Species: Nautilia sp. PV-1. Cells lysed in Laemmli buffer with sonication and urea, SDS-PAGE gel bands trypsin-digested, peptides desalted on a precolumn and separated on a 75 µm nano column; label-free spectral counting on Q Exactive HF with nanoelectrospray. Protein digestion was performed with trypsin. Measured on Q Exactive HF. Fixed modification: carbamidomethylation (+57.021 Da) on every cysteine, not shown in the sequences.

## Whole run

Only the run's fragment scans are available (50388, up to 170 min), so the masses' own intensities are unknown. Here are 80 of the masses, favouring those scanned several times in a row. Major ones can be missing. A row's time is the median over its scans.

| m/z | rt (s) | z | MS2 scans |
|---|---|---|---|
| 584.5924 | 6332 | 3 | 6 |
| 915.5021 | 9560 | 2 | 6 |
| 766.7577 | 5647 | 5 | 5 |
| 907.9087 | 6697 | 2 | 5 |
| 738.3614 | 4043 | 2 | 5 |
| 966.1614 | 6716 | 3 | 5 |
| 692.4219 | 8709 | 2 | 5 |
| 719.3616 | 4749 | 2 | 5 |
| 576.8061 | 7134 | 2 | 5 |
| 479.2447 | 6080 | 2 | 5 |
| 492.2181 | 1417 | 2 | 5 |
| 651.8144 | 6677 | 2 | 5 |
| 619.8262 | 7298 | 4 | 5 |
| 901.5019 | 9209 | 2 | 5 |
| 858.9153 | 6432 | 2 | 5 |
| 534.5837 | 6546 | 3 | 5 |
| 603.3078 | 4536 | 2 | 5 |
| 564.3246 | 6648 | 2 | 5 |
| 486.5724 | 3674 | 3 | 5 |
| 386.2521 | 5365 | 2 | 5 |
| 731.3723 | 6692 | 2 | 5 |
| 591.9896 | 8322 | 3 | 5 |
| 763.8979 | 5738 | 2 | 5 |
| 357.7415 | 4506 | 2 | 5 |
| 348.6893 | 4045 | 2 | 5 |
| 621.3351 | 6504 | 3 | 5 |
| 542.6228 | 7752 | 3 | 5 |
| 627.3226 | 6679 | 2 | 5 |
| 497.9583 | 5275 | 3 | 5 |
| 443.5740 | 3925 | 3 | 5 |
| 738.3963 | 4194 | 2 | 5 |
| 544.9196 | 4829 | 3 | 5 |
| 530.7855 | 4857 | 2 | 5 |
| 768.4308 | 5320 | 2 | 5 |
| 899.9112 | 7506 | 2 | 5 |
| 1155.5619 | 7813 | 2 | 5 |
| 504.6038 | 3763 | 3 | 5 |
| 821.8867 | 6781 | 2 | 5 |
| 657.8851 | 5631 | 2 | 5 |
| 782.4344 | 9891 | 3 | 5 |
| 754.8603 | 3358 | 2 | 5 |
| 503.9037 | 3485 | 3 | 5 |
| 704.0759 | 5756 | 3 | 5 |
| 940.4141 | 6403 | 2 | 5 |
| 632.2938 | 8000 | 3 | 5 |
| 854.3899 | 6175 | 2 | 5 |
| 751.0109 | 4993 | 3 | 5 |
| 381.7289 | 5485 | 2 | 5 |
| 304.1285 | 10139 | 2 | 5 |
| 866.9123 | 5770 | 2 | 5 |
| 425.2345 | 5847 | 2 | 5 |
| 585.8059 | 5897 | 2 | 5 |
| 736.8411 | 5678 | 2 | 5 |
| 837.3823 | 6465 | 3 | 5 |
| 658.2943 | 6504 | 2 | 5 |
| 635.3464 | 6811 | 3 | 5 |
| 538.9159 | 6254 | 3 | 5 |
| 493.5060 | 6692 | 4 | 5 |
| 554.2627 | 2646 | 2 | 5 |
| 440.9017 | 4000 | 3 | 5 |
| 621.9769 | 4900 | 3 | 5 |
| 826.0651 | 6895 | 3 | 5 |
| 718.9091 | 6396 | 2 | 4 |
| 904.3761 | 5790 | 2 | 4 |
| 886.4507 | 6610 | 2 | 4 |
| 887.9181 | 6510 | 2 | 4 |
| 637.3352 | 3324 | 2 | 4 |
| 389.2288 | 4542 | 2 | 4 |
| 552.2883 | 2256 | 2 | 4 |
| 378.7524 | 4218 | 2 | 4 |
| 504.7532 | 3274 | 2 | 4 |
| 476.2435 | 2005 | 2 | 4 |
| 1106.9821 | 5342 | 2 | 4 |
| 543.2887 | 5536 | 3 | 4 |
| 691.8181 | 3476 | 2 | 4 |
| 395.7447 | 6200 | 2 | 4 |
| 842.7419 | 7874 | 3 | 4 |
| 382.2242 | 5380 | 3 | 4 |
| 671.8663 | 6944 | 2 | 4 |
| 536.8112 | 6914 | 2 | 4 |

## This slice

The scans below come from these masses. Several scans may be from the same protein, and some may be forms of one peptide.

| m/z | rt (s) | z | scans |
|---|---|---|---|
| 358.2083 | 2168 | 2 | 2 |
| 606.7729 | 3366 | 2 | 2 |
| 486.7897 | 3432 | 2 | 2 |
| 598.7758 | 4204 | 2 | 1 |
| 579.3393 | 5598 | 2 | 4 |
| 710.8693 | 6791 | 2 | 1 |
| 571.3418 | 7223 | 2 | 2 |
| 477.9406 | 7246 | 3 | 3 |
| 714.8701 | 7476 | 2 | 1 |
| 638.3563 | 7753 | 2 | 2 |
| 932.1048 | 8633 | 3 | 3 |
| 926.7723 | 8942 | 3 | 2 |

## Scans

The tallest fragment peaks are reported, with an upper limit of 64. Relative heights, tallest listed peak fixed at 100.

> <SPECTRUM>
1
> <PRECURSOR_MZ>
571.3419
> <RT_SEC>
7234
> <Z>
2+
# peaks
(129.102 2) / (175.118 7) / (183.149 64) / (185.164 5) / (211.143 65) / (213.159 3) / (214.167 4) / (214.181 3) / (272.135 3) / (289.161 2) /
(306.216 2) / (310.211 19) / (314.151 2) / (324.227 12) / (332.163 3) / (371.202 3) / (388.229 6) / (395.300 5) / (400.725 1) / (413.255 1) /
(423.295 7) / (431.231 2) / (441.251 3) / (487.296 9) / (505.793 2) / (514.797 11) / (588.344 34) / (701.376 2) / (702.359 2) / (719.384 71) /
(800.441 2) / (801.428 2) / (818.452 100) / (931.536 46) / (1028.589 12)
Interpretation: LPIVMTVVNR
Confidence in the match: 99%
Other candidates: none
Source protein: Pyruvate synthase subunit PorA (NAMH_0242, B9L7Q8, Nautilia profundicola)
Peak annotations: 175.118 y1, 289.161 y2, 388.229 y3, 487.296 y4, 588.344 y5, 719.384 y6, 818.452 y7, 931.536 y8, 1028.589 y9, 514.797 y9++, 211.143 b2, 324.227 b3, 423.295 b4, 272.135 y2-NH3, 371.202 y3-NH3, 701.376 y6-H2O, 702.359 y6-NH3, 800.441 y7-H2O, 801.428 y7-NH3, 400.725 y7-H2O++, 505.793 y9-H2O++, 306.216 b3-H2O, 183.149 a2, 395.300 a4, 185.164 int. IV-CO, 213.159 int. IV, 310.211 int. PIV, 314.151 int. VMT-H2O, 332.163 int. VMT, 431.231 int. VMTV, 441.251 int. PIVM

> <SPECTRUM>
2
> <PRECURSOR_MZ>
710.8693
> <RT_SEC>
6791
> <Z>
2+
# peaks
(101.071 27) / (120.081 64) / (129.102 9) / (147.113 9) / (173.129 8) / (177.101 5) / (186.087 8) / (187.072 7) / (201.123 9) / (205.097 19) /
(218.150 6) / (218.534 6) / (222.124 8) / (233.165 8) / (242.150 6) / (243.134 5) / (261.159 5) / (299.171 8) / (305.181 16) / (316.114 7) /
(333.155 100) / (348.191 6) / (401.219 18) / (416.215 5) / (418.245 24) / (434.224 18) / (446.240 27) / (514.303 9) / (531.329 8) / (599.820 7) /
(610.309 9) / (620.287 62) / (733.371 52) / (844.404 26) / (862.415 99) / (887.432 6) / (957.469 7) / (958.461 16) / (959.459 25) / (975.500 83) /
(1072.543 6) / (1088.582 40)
Interpretation: FGQLIEIGEDTAK
Confidence in the match: 99%
Other candidates: none
Source protein: Thioesterase superfamily (NAMH_1554, B9L6F5, Nautilia profundicola)
Peak annotations: 147.113 y1, 218.150 y2, 434.224 y4, 620.287 y6, 733.371 y7, 862.415 y8, 975.500 y9, 1088.582 y10, 205.097 b2, 333.155 b3, 446.240 b4, 129.102 y1-H2O, 201.123 y2-NH3, 416.215 y4-H2O, 844.404 y8-H2O, 599.820 y11-H2O++, 177.101 a2, 418.245 a4, 186.087 int. GQ, 187.072 int. GE, 242.150 int. QL, 243.134 int. IE, 299.171 int. GQL, 101.071 immonium Q, 120.081 immonium F

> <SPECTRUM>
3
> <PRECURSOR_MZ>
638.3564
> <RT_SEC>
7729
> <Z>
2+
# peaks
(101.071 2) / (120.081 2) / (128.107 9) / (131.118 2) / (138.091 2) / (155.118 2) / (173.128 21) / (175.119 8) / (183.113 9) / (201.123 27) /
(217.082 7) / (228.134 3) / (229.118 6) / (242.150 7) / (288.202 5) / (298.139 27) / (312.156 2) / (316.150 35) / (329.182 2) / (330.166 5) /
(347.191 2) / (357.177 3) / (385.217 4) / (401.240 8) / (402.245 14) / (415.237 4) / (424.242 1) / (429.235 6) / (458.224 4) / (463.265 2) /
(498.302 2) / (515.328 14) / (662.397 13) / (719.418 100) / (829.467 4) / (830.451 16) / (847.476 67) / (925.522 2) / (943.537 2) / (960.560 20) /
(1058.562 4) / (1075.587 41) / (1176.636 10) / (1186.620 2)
Interpretation: no confident match

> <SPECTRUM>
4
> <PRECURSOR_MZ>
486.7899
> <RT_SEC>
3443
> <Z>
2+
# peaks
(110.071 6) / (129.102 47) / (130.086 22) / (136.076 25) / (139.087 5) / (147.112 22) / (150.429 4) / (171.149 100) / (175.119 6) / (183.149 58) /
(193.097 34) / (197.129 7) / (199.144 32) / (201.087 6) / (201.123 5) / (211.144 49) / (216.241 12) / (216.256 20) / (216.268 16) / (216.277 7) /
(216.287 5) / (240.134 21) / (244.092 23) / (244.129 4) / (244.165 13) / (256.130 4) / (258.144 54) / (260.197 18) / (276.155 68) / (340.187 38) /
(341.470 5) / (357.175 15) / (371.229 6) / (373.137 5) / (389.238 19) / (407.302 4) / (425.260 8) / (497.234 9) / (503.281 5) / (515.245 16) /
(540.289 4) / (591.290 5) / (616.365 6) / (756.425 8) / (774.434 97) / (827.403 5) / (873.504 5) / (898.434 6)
Interpretation: VVGTINEIK
Confidence in the match: 99%
Other candidates: none
Source protein: Thioesterase superfamily (NAMH_1554, B9L6F5, Nautilia profundicola)
Peak annotations: 147.112 y1, 260.197 y2, 389.238 y3, 503.281 y4, 616.365 y5, 774.434 y7, 873.504 y8, 199.144 b2, 129.102 y1-H2O, 130.086 y1-NH3, 371.229 y3-H2O, 756.425 y7-H2O, 171.149 a2, 240.134 int. VGT-H2O, 258.144 int. VGT, 357.175 int. INE

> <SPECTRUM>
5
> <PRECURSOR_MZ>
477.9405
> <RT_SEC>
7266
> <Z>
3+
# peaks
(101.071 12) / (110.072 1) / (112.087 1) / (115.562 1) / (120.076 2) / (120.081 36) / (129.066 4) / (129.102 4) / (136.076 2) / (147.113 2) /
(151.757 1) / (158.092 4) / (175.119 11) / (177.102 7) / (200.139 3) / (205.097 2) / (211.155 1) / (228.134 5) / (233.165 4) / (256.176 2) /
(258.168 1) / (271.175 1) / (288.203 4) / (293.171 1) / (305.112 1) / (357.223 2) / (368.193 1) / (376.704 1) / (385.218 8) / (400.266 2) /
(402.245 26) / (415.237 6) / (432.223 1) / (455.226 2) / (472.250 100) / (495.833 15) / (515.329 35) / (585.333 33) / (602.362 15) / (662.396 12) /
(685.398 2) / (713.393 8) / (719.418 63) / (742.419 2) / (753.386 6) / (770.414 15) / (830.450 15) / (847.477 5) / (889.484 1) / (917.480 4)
Interpretation: no confident match

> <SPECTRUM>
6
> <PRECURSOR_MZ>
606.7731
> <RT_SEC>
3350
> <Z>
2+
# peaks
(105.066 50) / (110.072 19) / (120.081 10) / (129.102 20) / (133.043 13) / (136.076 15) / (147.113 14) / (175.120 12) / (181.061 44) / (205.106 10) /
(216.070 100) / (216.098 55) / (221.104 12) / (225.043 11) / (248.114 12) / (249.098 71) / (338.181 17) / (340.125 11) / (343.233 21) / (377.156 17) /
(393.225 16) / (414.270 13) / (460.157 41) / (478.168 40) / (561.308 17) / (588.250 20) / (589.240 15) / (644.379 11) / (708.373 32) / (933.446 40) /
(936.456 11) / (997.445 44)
Interpretation: SQCEFM[Oxidation]APVK
Confidence in the match: 99%
Other candidates: none
Source protein: Thioesterase superfamily (NAMH_1554, B9L6F5, Nautilia profundicola)
Peak annotations: 147.113 y1, 343.233 y3, 414.270 y4, 561.308 y5, 708.373 y6, 997.445 y8, 216.098 b2, 129.102 y1-H2O, 644.379 y6-CH4SO, 933.446 y8-CH4SO, 120.081 immonium F, 133.043 immonium C(cam)

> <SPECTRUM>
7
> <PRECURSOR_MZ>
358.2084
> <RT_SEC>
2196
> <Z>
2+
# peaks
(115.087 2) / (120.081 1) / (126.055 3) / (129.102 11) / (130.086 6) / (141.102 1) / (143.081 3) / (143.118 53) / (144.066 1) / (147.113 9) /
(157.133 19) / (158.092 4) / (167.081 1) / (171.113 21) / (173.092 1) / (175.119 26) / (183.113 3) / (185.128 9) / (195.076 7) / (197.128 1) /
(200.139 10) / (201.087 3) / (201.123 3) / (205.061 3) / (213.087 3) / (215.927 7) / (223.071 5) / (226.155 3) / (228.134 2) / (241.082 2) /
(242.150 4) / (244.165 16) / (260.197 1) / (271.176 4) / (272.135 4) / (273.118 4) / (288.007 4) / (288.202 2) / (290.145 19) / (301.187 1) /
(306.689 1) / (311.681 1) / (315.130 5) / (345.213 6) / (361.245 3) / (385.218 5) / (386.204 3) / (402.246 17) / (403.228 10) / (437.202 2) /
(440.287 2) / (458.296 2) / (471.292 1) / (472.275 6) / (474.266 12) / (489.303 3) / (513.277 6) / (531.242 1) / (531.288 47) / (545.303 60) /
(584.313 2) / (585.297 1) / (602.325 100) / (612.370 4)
Interpretation: AVAALDR
Confidence in the match: 85%
Other candidates: none
Source protein: Pyruvate synthase subunit PorA (NAMH_0242, B9L7Q8, Nautilia profundicola)
Peak annotations: 175.119 y1, 290.145 y2, 403.228 y3, 474.266 y4, 545.303 y5, 171.113 b2, 242.150 b3, 158.092 y1-NH3, 272.135 y2-H2O, 273.118 y2-NH3, 385.218 y3-H2O, 386.204 y3-NH3, 143.118 a2

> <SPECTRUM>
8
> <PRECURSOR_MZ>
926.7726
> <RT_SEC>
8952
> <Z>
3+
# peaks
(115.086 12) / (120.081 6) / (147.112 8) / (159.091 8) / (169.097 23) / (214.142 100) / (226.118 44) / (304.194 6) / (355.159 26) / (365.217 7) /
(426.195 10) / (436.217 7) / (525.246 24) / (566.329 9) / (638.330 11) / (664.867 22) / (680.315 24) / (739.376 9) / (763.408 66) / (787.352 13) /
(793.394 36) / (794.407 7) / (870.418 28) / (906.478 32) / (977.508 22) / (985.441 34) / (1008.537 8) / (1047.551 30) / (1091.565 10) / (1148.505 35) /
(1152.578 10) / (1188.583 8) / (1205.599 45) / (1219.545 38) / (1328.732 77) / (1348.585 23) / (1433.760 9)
Interpretation: DAGWIHLIANNPQEAYDMTLCAFK
Confidence in the match: 99%
Other candidates: none
Source protein: Pyruvate synthase subunit PorA (NAMH_0242, B9L7Q8, Nautilia profundicola)
Peak annotations: 147.112 y1, 365.217 y3, 525.246 y4, 638.330 y5, 739.376 y6, 870.418 y7, 985.441 y8, 1148.505 y9, 1219.545 y10, 1348.585 y11, 787.352 y13++, 680.315 b6, 793.394 b7, 906.478 b8, 977.508 b9, 1091.565 b10, 1205.599 b11, 1188.583 b11-NH3, 226.118 int. PQ, 355.159 int. PQE, 426.195 int. PQEA, 120.081 immonium F, 159.091 immonium W

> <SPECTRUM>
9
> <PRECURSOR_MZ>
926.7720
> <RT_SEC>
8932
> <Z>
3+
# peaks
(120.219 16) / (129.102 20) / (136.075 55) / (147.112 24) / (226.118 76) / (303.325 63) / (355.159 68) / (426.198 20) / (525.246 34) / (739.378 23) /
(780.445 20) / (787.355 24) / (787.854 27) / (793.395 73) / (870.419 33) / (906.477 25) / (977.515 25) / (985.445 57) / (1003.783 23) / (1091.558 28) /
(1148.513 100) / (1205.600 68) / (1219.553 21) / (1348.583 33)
Same precursor as scan 8 and at about the same time. Shared peaks include that scan's y4, y6, y7, y8, y9, y10, y11 and y13++.
Interpretation: DAGWIHLIANNPQEAYDMTLCAFK
Confidence in the match: 99%
Other candidates: none
Source protein: Pyruvate synthase subunit PorA (NAMH_0242, B9L7Q8, Nautilia profundicola)
Peak annotations: 147.112 y1, 525.246 y4, 739.378 y6, 870.419 y7, 985.445 y8, 1148.513 y9, 1219.553 y10, 1348.583 y11, 787.355 y13++, 793.395 b7, 906.477 b8, 977.515 b9, 1091.558 b10, 1205.600 b11, 129.102 y1-H2O, 226.118 int. PQ, 355.159 int. PQE, 426.198 int. PQEA, 136.075 immonium Y, 787.854 y13++ iso1

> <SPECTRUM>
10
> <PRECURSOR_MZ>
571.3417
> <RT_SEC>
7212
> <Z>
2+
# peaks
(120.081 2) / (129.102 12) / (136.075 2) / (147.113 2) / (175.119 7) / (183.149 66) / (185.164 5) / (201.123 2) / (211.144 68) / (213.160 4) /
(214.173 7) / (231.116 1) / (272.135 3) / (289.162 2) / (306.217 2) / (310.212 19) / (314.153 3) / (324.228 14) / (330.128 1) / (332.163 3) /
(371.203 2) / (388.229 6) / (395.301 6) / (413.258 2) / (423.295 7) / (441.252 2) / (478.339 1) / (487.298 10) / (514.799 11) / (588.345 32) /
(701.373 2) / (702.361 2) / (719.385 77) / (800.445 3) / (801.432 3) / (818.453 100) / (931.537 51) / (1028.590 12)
Same precursor as scan 1 and at about the same time. Recurring here: scan 1's y3, y4, y5, y6, y7, y8, y9 and y9++.
Interpretation: LPIVMTVVNR
Confidence in the match: 99%
Other candidates: none
Source protein: Pyruvate synthase subunit PorA (NAMH_0242, B9L7Q8, Nautilia profundicola)
Peak annotations: 175.119 y1, 289.162 y2, 388.229 y3, 487.298 y4, 588.345 y5, 719.385 y6, 818.453 y7, 931.537 y8, 1028.590 y9, 514.799 y9++, 211.144 b2, 324.228 b3, 423.295 b4, 272.135 y2-NH3, 371.203 y3-NH3, 701.373 y6-H2O, 702.361 y6-NH3, 800.445 y7-H2O, 801.432 y7-NH3, 306.217 b3-H2O, 183.149 a2, 395.301 a4, 185.164 int. IV-CO, 201.123 int. TV, 213.160 int. IV, 231.116 int. VM, 310.212 int. PIV, 314.153 int. VMT-H2O, 332.163 int. VMT, 441.252 int. PIVM

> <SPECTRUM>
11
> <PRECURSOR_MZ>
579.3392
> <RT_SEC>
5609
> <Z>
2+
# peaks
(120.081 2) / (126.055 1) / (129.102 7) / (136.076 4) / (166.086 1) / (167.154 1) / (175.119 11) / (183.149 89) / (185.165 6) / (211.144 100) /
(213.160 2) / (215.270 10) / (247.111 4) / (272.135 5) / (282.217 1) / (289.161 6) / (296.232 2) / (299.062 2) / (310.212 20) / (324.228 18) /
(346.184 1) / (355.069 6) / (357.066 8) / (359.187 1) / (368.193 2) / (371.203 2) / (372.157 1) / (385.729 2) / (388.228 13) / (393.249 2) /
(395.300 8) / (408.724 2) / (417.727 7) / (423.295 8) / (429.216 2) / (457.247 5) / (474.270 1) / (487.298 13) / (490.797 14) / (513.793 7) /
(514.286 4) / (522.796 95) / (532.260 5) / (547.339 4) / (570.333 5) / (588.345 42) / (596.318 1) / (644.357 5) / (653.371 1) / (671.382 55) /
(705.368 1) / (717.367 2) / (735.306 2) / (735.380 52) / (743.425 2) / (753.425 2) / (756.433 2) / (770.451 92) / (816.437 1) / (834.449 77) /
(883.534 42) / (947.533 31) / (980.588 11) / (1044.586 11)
Compared with scan 1, this peptide measures about 15.99 Da heavier. The peaks in common include scan 1's b2, b3, b4, y1, y2, y3, y4 and y5. Moved by the same mass, divided by the ion's charge: that scan's y6 to 735.380, y7 to 834.449, y8 to 947.533, y9 to 1044.586, y9++ to 522.796.
Interpretation: LPIVM[Oxidation]TVVNR
Confidence in the match: 99%
Other candidates: none
Source protein: Pyruvate synthase subunit PorA (NAMH_0242, B9L7Q8, Nautilia profundicola)
Peak annotations: 175.119 y1, 289.161 y2, 388.228 y3, 487.298 y4, 588.345 y5, 735.380 y6, 368.193 y6++, 834.449 y7, 417.727 y7++, 947.533 y8, 474.270 y8++, 1044.586 y9, 522.796 y9++, 211.144 b2, 324.228 b3, 423.295 b4, 570.333 b5, 671.382 b6, 770.451 b7, 272.135 y2-NH3, 371.203 y3-NH3, 717.367 y6-H2O, 359.187 y6-H2O++, 816.437 y7-H2O, 385.729 y7-CH4SO++, 408.724 y7-H2O++, 883.534 y8-CH4SO, 980.588 y9-CH4SO, 490.797 y9-CH4SO++, 513.793 y9-H2O++, 514.286 y9-NH3++, 653.371 b6-H2O, 183.149 a2, 296.232 a3, 395.300 a4, 547.339 prec-CH4SO++, 185.165 int. IV-CO, 213.160 int. IV, 247.111 int. VM[Oxidation], 310.212 int. PIV, 457.247 int. PIVM[Oxidation]

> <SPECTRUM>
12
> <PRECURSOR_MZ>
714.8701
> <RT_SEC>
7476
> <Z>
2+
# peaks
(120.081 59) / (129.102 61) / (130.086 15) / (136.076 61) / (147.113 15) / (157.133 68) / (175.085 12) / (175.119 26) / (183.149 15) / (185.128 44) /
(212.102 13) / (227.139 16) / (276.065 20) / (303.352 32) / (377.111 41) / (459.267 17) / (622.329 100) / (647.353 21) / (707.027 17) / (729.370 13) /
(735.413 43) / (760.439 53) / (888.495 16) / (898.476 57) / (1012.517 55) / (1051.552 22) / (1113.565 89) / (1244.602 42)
Interpretation: AIMTNYIYGLGGR
Confidence in the match: 99%
Other candidates: none
Source protein: Pyruvate synthase subunit PorA (NAMH_0242, B9L7Q8, Nautilia profundicola)
Peak annotations: 175.119 y1, 459.267 y5, 622.329 y6, 735.413 y7, 898.476 y8, 1012.517 y9, 1113.565 y10, 1244.602 y11, 185.128 b2, 157.133 a2, 136.076 immonium Y

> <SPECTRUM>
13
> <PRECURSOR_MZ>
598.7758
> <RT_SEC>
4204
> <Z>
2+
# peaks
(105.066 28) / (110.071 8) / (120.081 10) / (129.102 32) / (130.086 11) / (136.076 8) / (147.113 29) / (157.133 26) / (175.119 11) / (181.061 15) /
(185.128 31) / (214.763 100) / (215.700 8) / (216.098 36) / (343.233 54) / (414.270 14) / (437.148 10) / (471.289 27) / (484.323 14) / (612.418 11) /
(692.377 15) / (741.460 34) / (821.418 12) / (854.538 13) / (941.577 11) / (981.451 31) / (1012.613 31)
Compared with scan 6, this peptide measures about 15.99 Da lighter. The peaks in common include that scan's b2, y1, y3 and y4. Shifted by that mass: that scan's y6 to 692.377, y8 to 981.451.
Interpretation: SQCEFMAPVK
Confidence in the match: 99%
Other candidates: none
Source protein: Thioesterase superfamily (NAMH_1554, B9L6F5, Nautilia profundicola)
Peak annotations: 147.113 y1, 343.233 y3, 414.270 y4, 692.377 y6, 821.418 y7, 981.451 y8, 216.098 b2, 129.102 y1-H2O, 130.086 y1-NH3, 437.148 int. CEF, 120.081 immonium F

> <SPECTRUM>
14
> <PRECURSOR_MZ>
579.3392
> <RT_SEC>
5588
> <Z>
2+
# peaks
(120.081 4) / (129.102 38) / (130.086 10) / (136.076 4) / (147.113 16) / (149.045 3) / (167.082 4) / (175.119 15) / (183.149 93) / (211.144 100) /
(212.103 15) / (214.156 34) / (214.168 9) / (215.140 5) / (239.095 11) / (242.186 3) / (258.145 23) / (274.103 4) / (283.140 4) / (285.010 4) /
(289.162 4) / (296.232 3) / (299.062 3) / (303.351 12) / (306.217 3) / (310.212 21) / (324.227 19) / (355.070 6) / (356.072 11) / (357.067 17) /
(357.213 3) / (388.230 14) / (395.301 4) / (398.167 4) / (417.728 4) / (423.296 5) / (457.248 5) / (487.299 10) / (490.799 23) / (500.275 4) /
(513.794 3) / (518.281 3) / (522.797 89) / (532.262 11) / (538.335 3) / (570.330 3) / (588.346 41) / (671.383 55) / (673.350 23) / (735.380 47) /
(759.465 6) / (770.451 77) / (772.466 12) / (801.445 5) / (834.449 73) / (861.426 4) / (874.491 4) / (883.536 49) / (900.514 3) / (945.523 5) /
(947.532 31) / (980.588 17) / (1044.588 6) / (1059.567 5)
Same precursor as scan 11 and at about the same time. The peaks in common include scan 11's y4, y5, y6, y7, y7++, y8, y9 and y9++.
Interpretation: LPIVM[Oxidation]TVVNR
Confidence in the match: 99%
Other candidates: none
Source protein: Pyruvate synthase subunit PorA (NAMH_0242, B9L7Q8, Nautilia profundicola)
Peak annotations: 175.119 y1, 289.162 y2, 388.230 y3, 487.299 y4, 588.346 y5, 735.380 y6, 834.449 y7, 417.728 y7++, 947.532 y8, 1044.588 y9, 522.797 y9++, 211.144 b2, 324.227 b3, 423.296 b4, 570.330 b5, 671.383 b6, 770.451 b7, 883.536 y8-CH4SO, 980.588 y9-CH4SO, 490.799 y9-CH4SO++, 513.794 y9-H2O++, 306.217 b3-H2O, 183.149 a2, 296.232 a3, 395.301 a4, 310.212 int. PIV, 457.248 int. PIVM[Oxidation]

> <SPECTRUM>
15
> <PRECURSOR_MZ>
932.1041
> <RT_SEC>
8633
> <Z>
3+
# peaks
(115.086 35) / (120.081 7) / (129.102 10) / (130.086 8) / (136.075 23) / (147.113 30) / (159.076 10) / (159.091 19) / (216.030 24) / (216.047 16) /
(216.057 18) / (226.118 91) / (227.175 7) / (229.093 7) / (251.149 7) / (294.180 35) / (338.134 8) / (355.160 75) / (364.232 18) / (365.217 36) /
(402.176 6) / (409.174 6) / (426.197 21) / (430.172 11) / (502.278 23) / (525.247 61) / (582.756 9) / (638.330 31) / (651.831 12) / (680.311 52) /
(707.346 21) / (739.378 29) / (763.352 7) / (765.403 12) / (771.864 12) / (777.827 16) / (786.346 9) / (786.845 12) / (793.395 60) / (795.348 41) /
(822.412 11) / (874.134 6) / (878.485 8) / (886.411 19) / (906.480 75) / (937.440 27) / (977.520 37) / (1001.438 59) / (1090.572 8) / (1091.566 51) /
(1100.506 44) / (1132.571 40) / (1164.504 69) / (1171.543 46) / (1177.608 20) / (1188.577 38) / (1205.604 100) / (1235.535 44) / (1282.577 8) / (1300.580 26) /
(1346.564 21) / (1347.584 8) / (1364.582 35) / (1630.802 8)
Against scan 8, the neutral mass is about 15.99 Da heavier. Shared peaks include that scan's b9, b10, b11, y1, y3, y4, y5 and y6. Moved by the same mass: scan 8's y7 to 886.411, y8 to 1001.438, y9 to 1164.504, y10 to 1235.535, y11 to 1364.582.
Interpretation: DAGWIHLIANNPQEAYDM[Oxidation]TLCAFK
Confidence in the match: 99%
Other candidates: none
Source protein: Pyruvate synthase subunit PorA (NAMH_0242, B9L7Q8, Nautilia profundicola)
Peak annotations: 147.113 y1, 294.180 y2, 365.217 y3, 525.247 y4, 638.330 y5, 739.378 y6, 886.411 y7, 1001.438 y8, 1164.504 y9, 582.756 y9++, 1235.535 y10, 1364.582 y11, 795.348 y13++, 430.172 b4, 680.311 b6, 793.395 b7, 906.480 b8, 977.520 b9, 1091.566 b10, 1205.604 b11, 651.831 b12++, 1630.802 b15, 129.102 y1-H2O, 130.086 y1-NH3, 822.412 y7-CH4SO, 937.440 y8-CH4SO, 1100.506 y9-CH4SO, 1171.543 y10-CH4SO, 1300.580 y11-CH4SO, 1346.564 y11-H2O, 763.352 y13-CH4SO++, 786.346 y13-H2O++, 786.845 y13-NH3++, 1188.577 b11-NH3, 707.346 b13-NH3++, 771.864 b14-NH3++, 159.076 a2, 402.176 a4, 765.403 a7, 878.485 a8, 1177.608 a11, 226.118 int. PQ, 227.175 int. LI, 229.093 int. NN, 251.149 int. IH, 355.160 int. PQE, 364.232 int. IHL, 426.197 int. PQEA, 120.081 immonium F, 136.075 immonium Y, 159.091 immonium W

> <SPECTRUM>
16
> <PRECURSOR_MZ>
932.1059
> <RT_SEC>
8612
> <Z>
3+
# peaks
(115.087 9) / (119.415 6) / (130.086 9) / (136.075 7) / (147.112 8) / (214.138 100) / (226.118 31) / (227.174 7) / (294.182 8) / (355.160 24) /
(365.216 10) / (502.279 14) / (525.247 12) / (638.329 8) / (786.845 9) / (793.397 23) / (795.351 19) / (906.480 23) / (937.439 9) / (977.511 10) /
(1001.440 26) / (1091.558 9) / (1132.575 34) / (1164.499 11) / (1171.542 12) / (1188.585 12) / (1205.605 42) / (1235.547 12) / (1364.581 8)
Same precursor as scan 15 and at about the same time. The peaks in common include that scan's y3, y4, y5, y8, y9, y10, y11 and y13++.
Interpretation: DAGWIHLIANNPQEAYDM[Oxidation]TLCAFK
Confidence in the match: 99%
Other candidates: none
Source protein: Pyruvate synthase subunit PorA (NAMH_0242, B9L7Q8, Nautilia profundicola)
Peak annotations: 147.112 y1, 294.182 y2, 365.216 y3, 525.247 y4, 638.329 y5, 1001.440 y8, 1164.499 y9, 1235.547 y10, 1364.581 y11, 795.351 y13++, 793.397 b7, 906.480 b8, 977.511 b9, 1091.558 b10, 1205.605 b11, 130.086 y1-NH3, 937.439 y8-CH4SO, 1171.542 y10-CH4SO, 786.845 y13-NH3++, 1188.585 b11-NH3, 226.118 int. PQ, 227.174 int. LI, 355.160 int. PQE, 136.075 immonium Y

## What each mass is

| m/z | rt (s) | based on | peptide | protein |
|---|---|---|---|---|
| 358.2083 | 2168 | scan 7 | AVAALDR | Pyruvate synthase subunit PorA (B9L7Q8) |
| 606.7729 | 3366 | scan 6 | SQCEFM[Oxidation]APVK | Thioesterase superfamily (B9L6F5) |
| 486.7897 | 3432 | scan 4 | VVGTINEIK | Thioesterase superfamily (B9L6F5) |
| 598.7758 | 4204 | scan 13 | SQCEFMAPVK | Thioesterase superfamily (B9L6F5) |
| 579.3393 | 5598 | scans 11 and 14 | LPIVM[Oxidation]TVVNR | Pyruvate synthase subunit PorA (B9L7Q8) |
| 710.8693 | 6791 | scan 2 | FGQLIEIGEDTAK | Thioesterase superfamily (B9L6F5) |
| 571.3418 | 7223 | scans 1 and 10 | LPIVMTVVNR | Pyruvate synthase subunit PorA (B9L7Q8) |
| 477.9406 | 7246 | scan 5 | unlabelled | - |
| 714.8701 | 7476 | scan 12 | AIMTNYIYGLGGR | Pyruvate synthase subunit PorA (B9L7Q8) |
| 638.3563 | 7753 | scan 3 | unlabelled | - |
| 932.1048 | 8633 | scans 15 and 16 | DAGWIHLIANNPQEAYDM[Oxidation]TLCAFK | Pyruvate synthase subunit PorA (B9L7Q8) |
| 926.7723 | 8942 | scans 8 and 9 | DAGWIHLIANNPQEAYDMTLCAFK | Pyruvate synthase subunit PorA (B9L7Q8) |

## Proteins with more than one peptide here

- Scans 1, 7, 8, 9, 10, 11, 12, 14, 15 and 16: 4 peptides of Pyruvate synthase subunit PorA (NAMH_0242, B9L7Q8, Nautilia profundicola). These scans cover residues 106-115, 135-158, 321-327 and 352-364 of its 405 residues.
- Scans 2, 4, 6 and 13: 3 peptides of Thioesterase superfamily (NAMH_1554, B9L6F5, Nautilia profundicola). These scans cover residues 16-28, 72-81 and 104-112 of its 131 residues.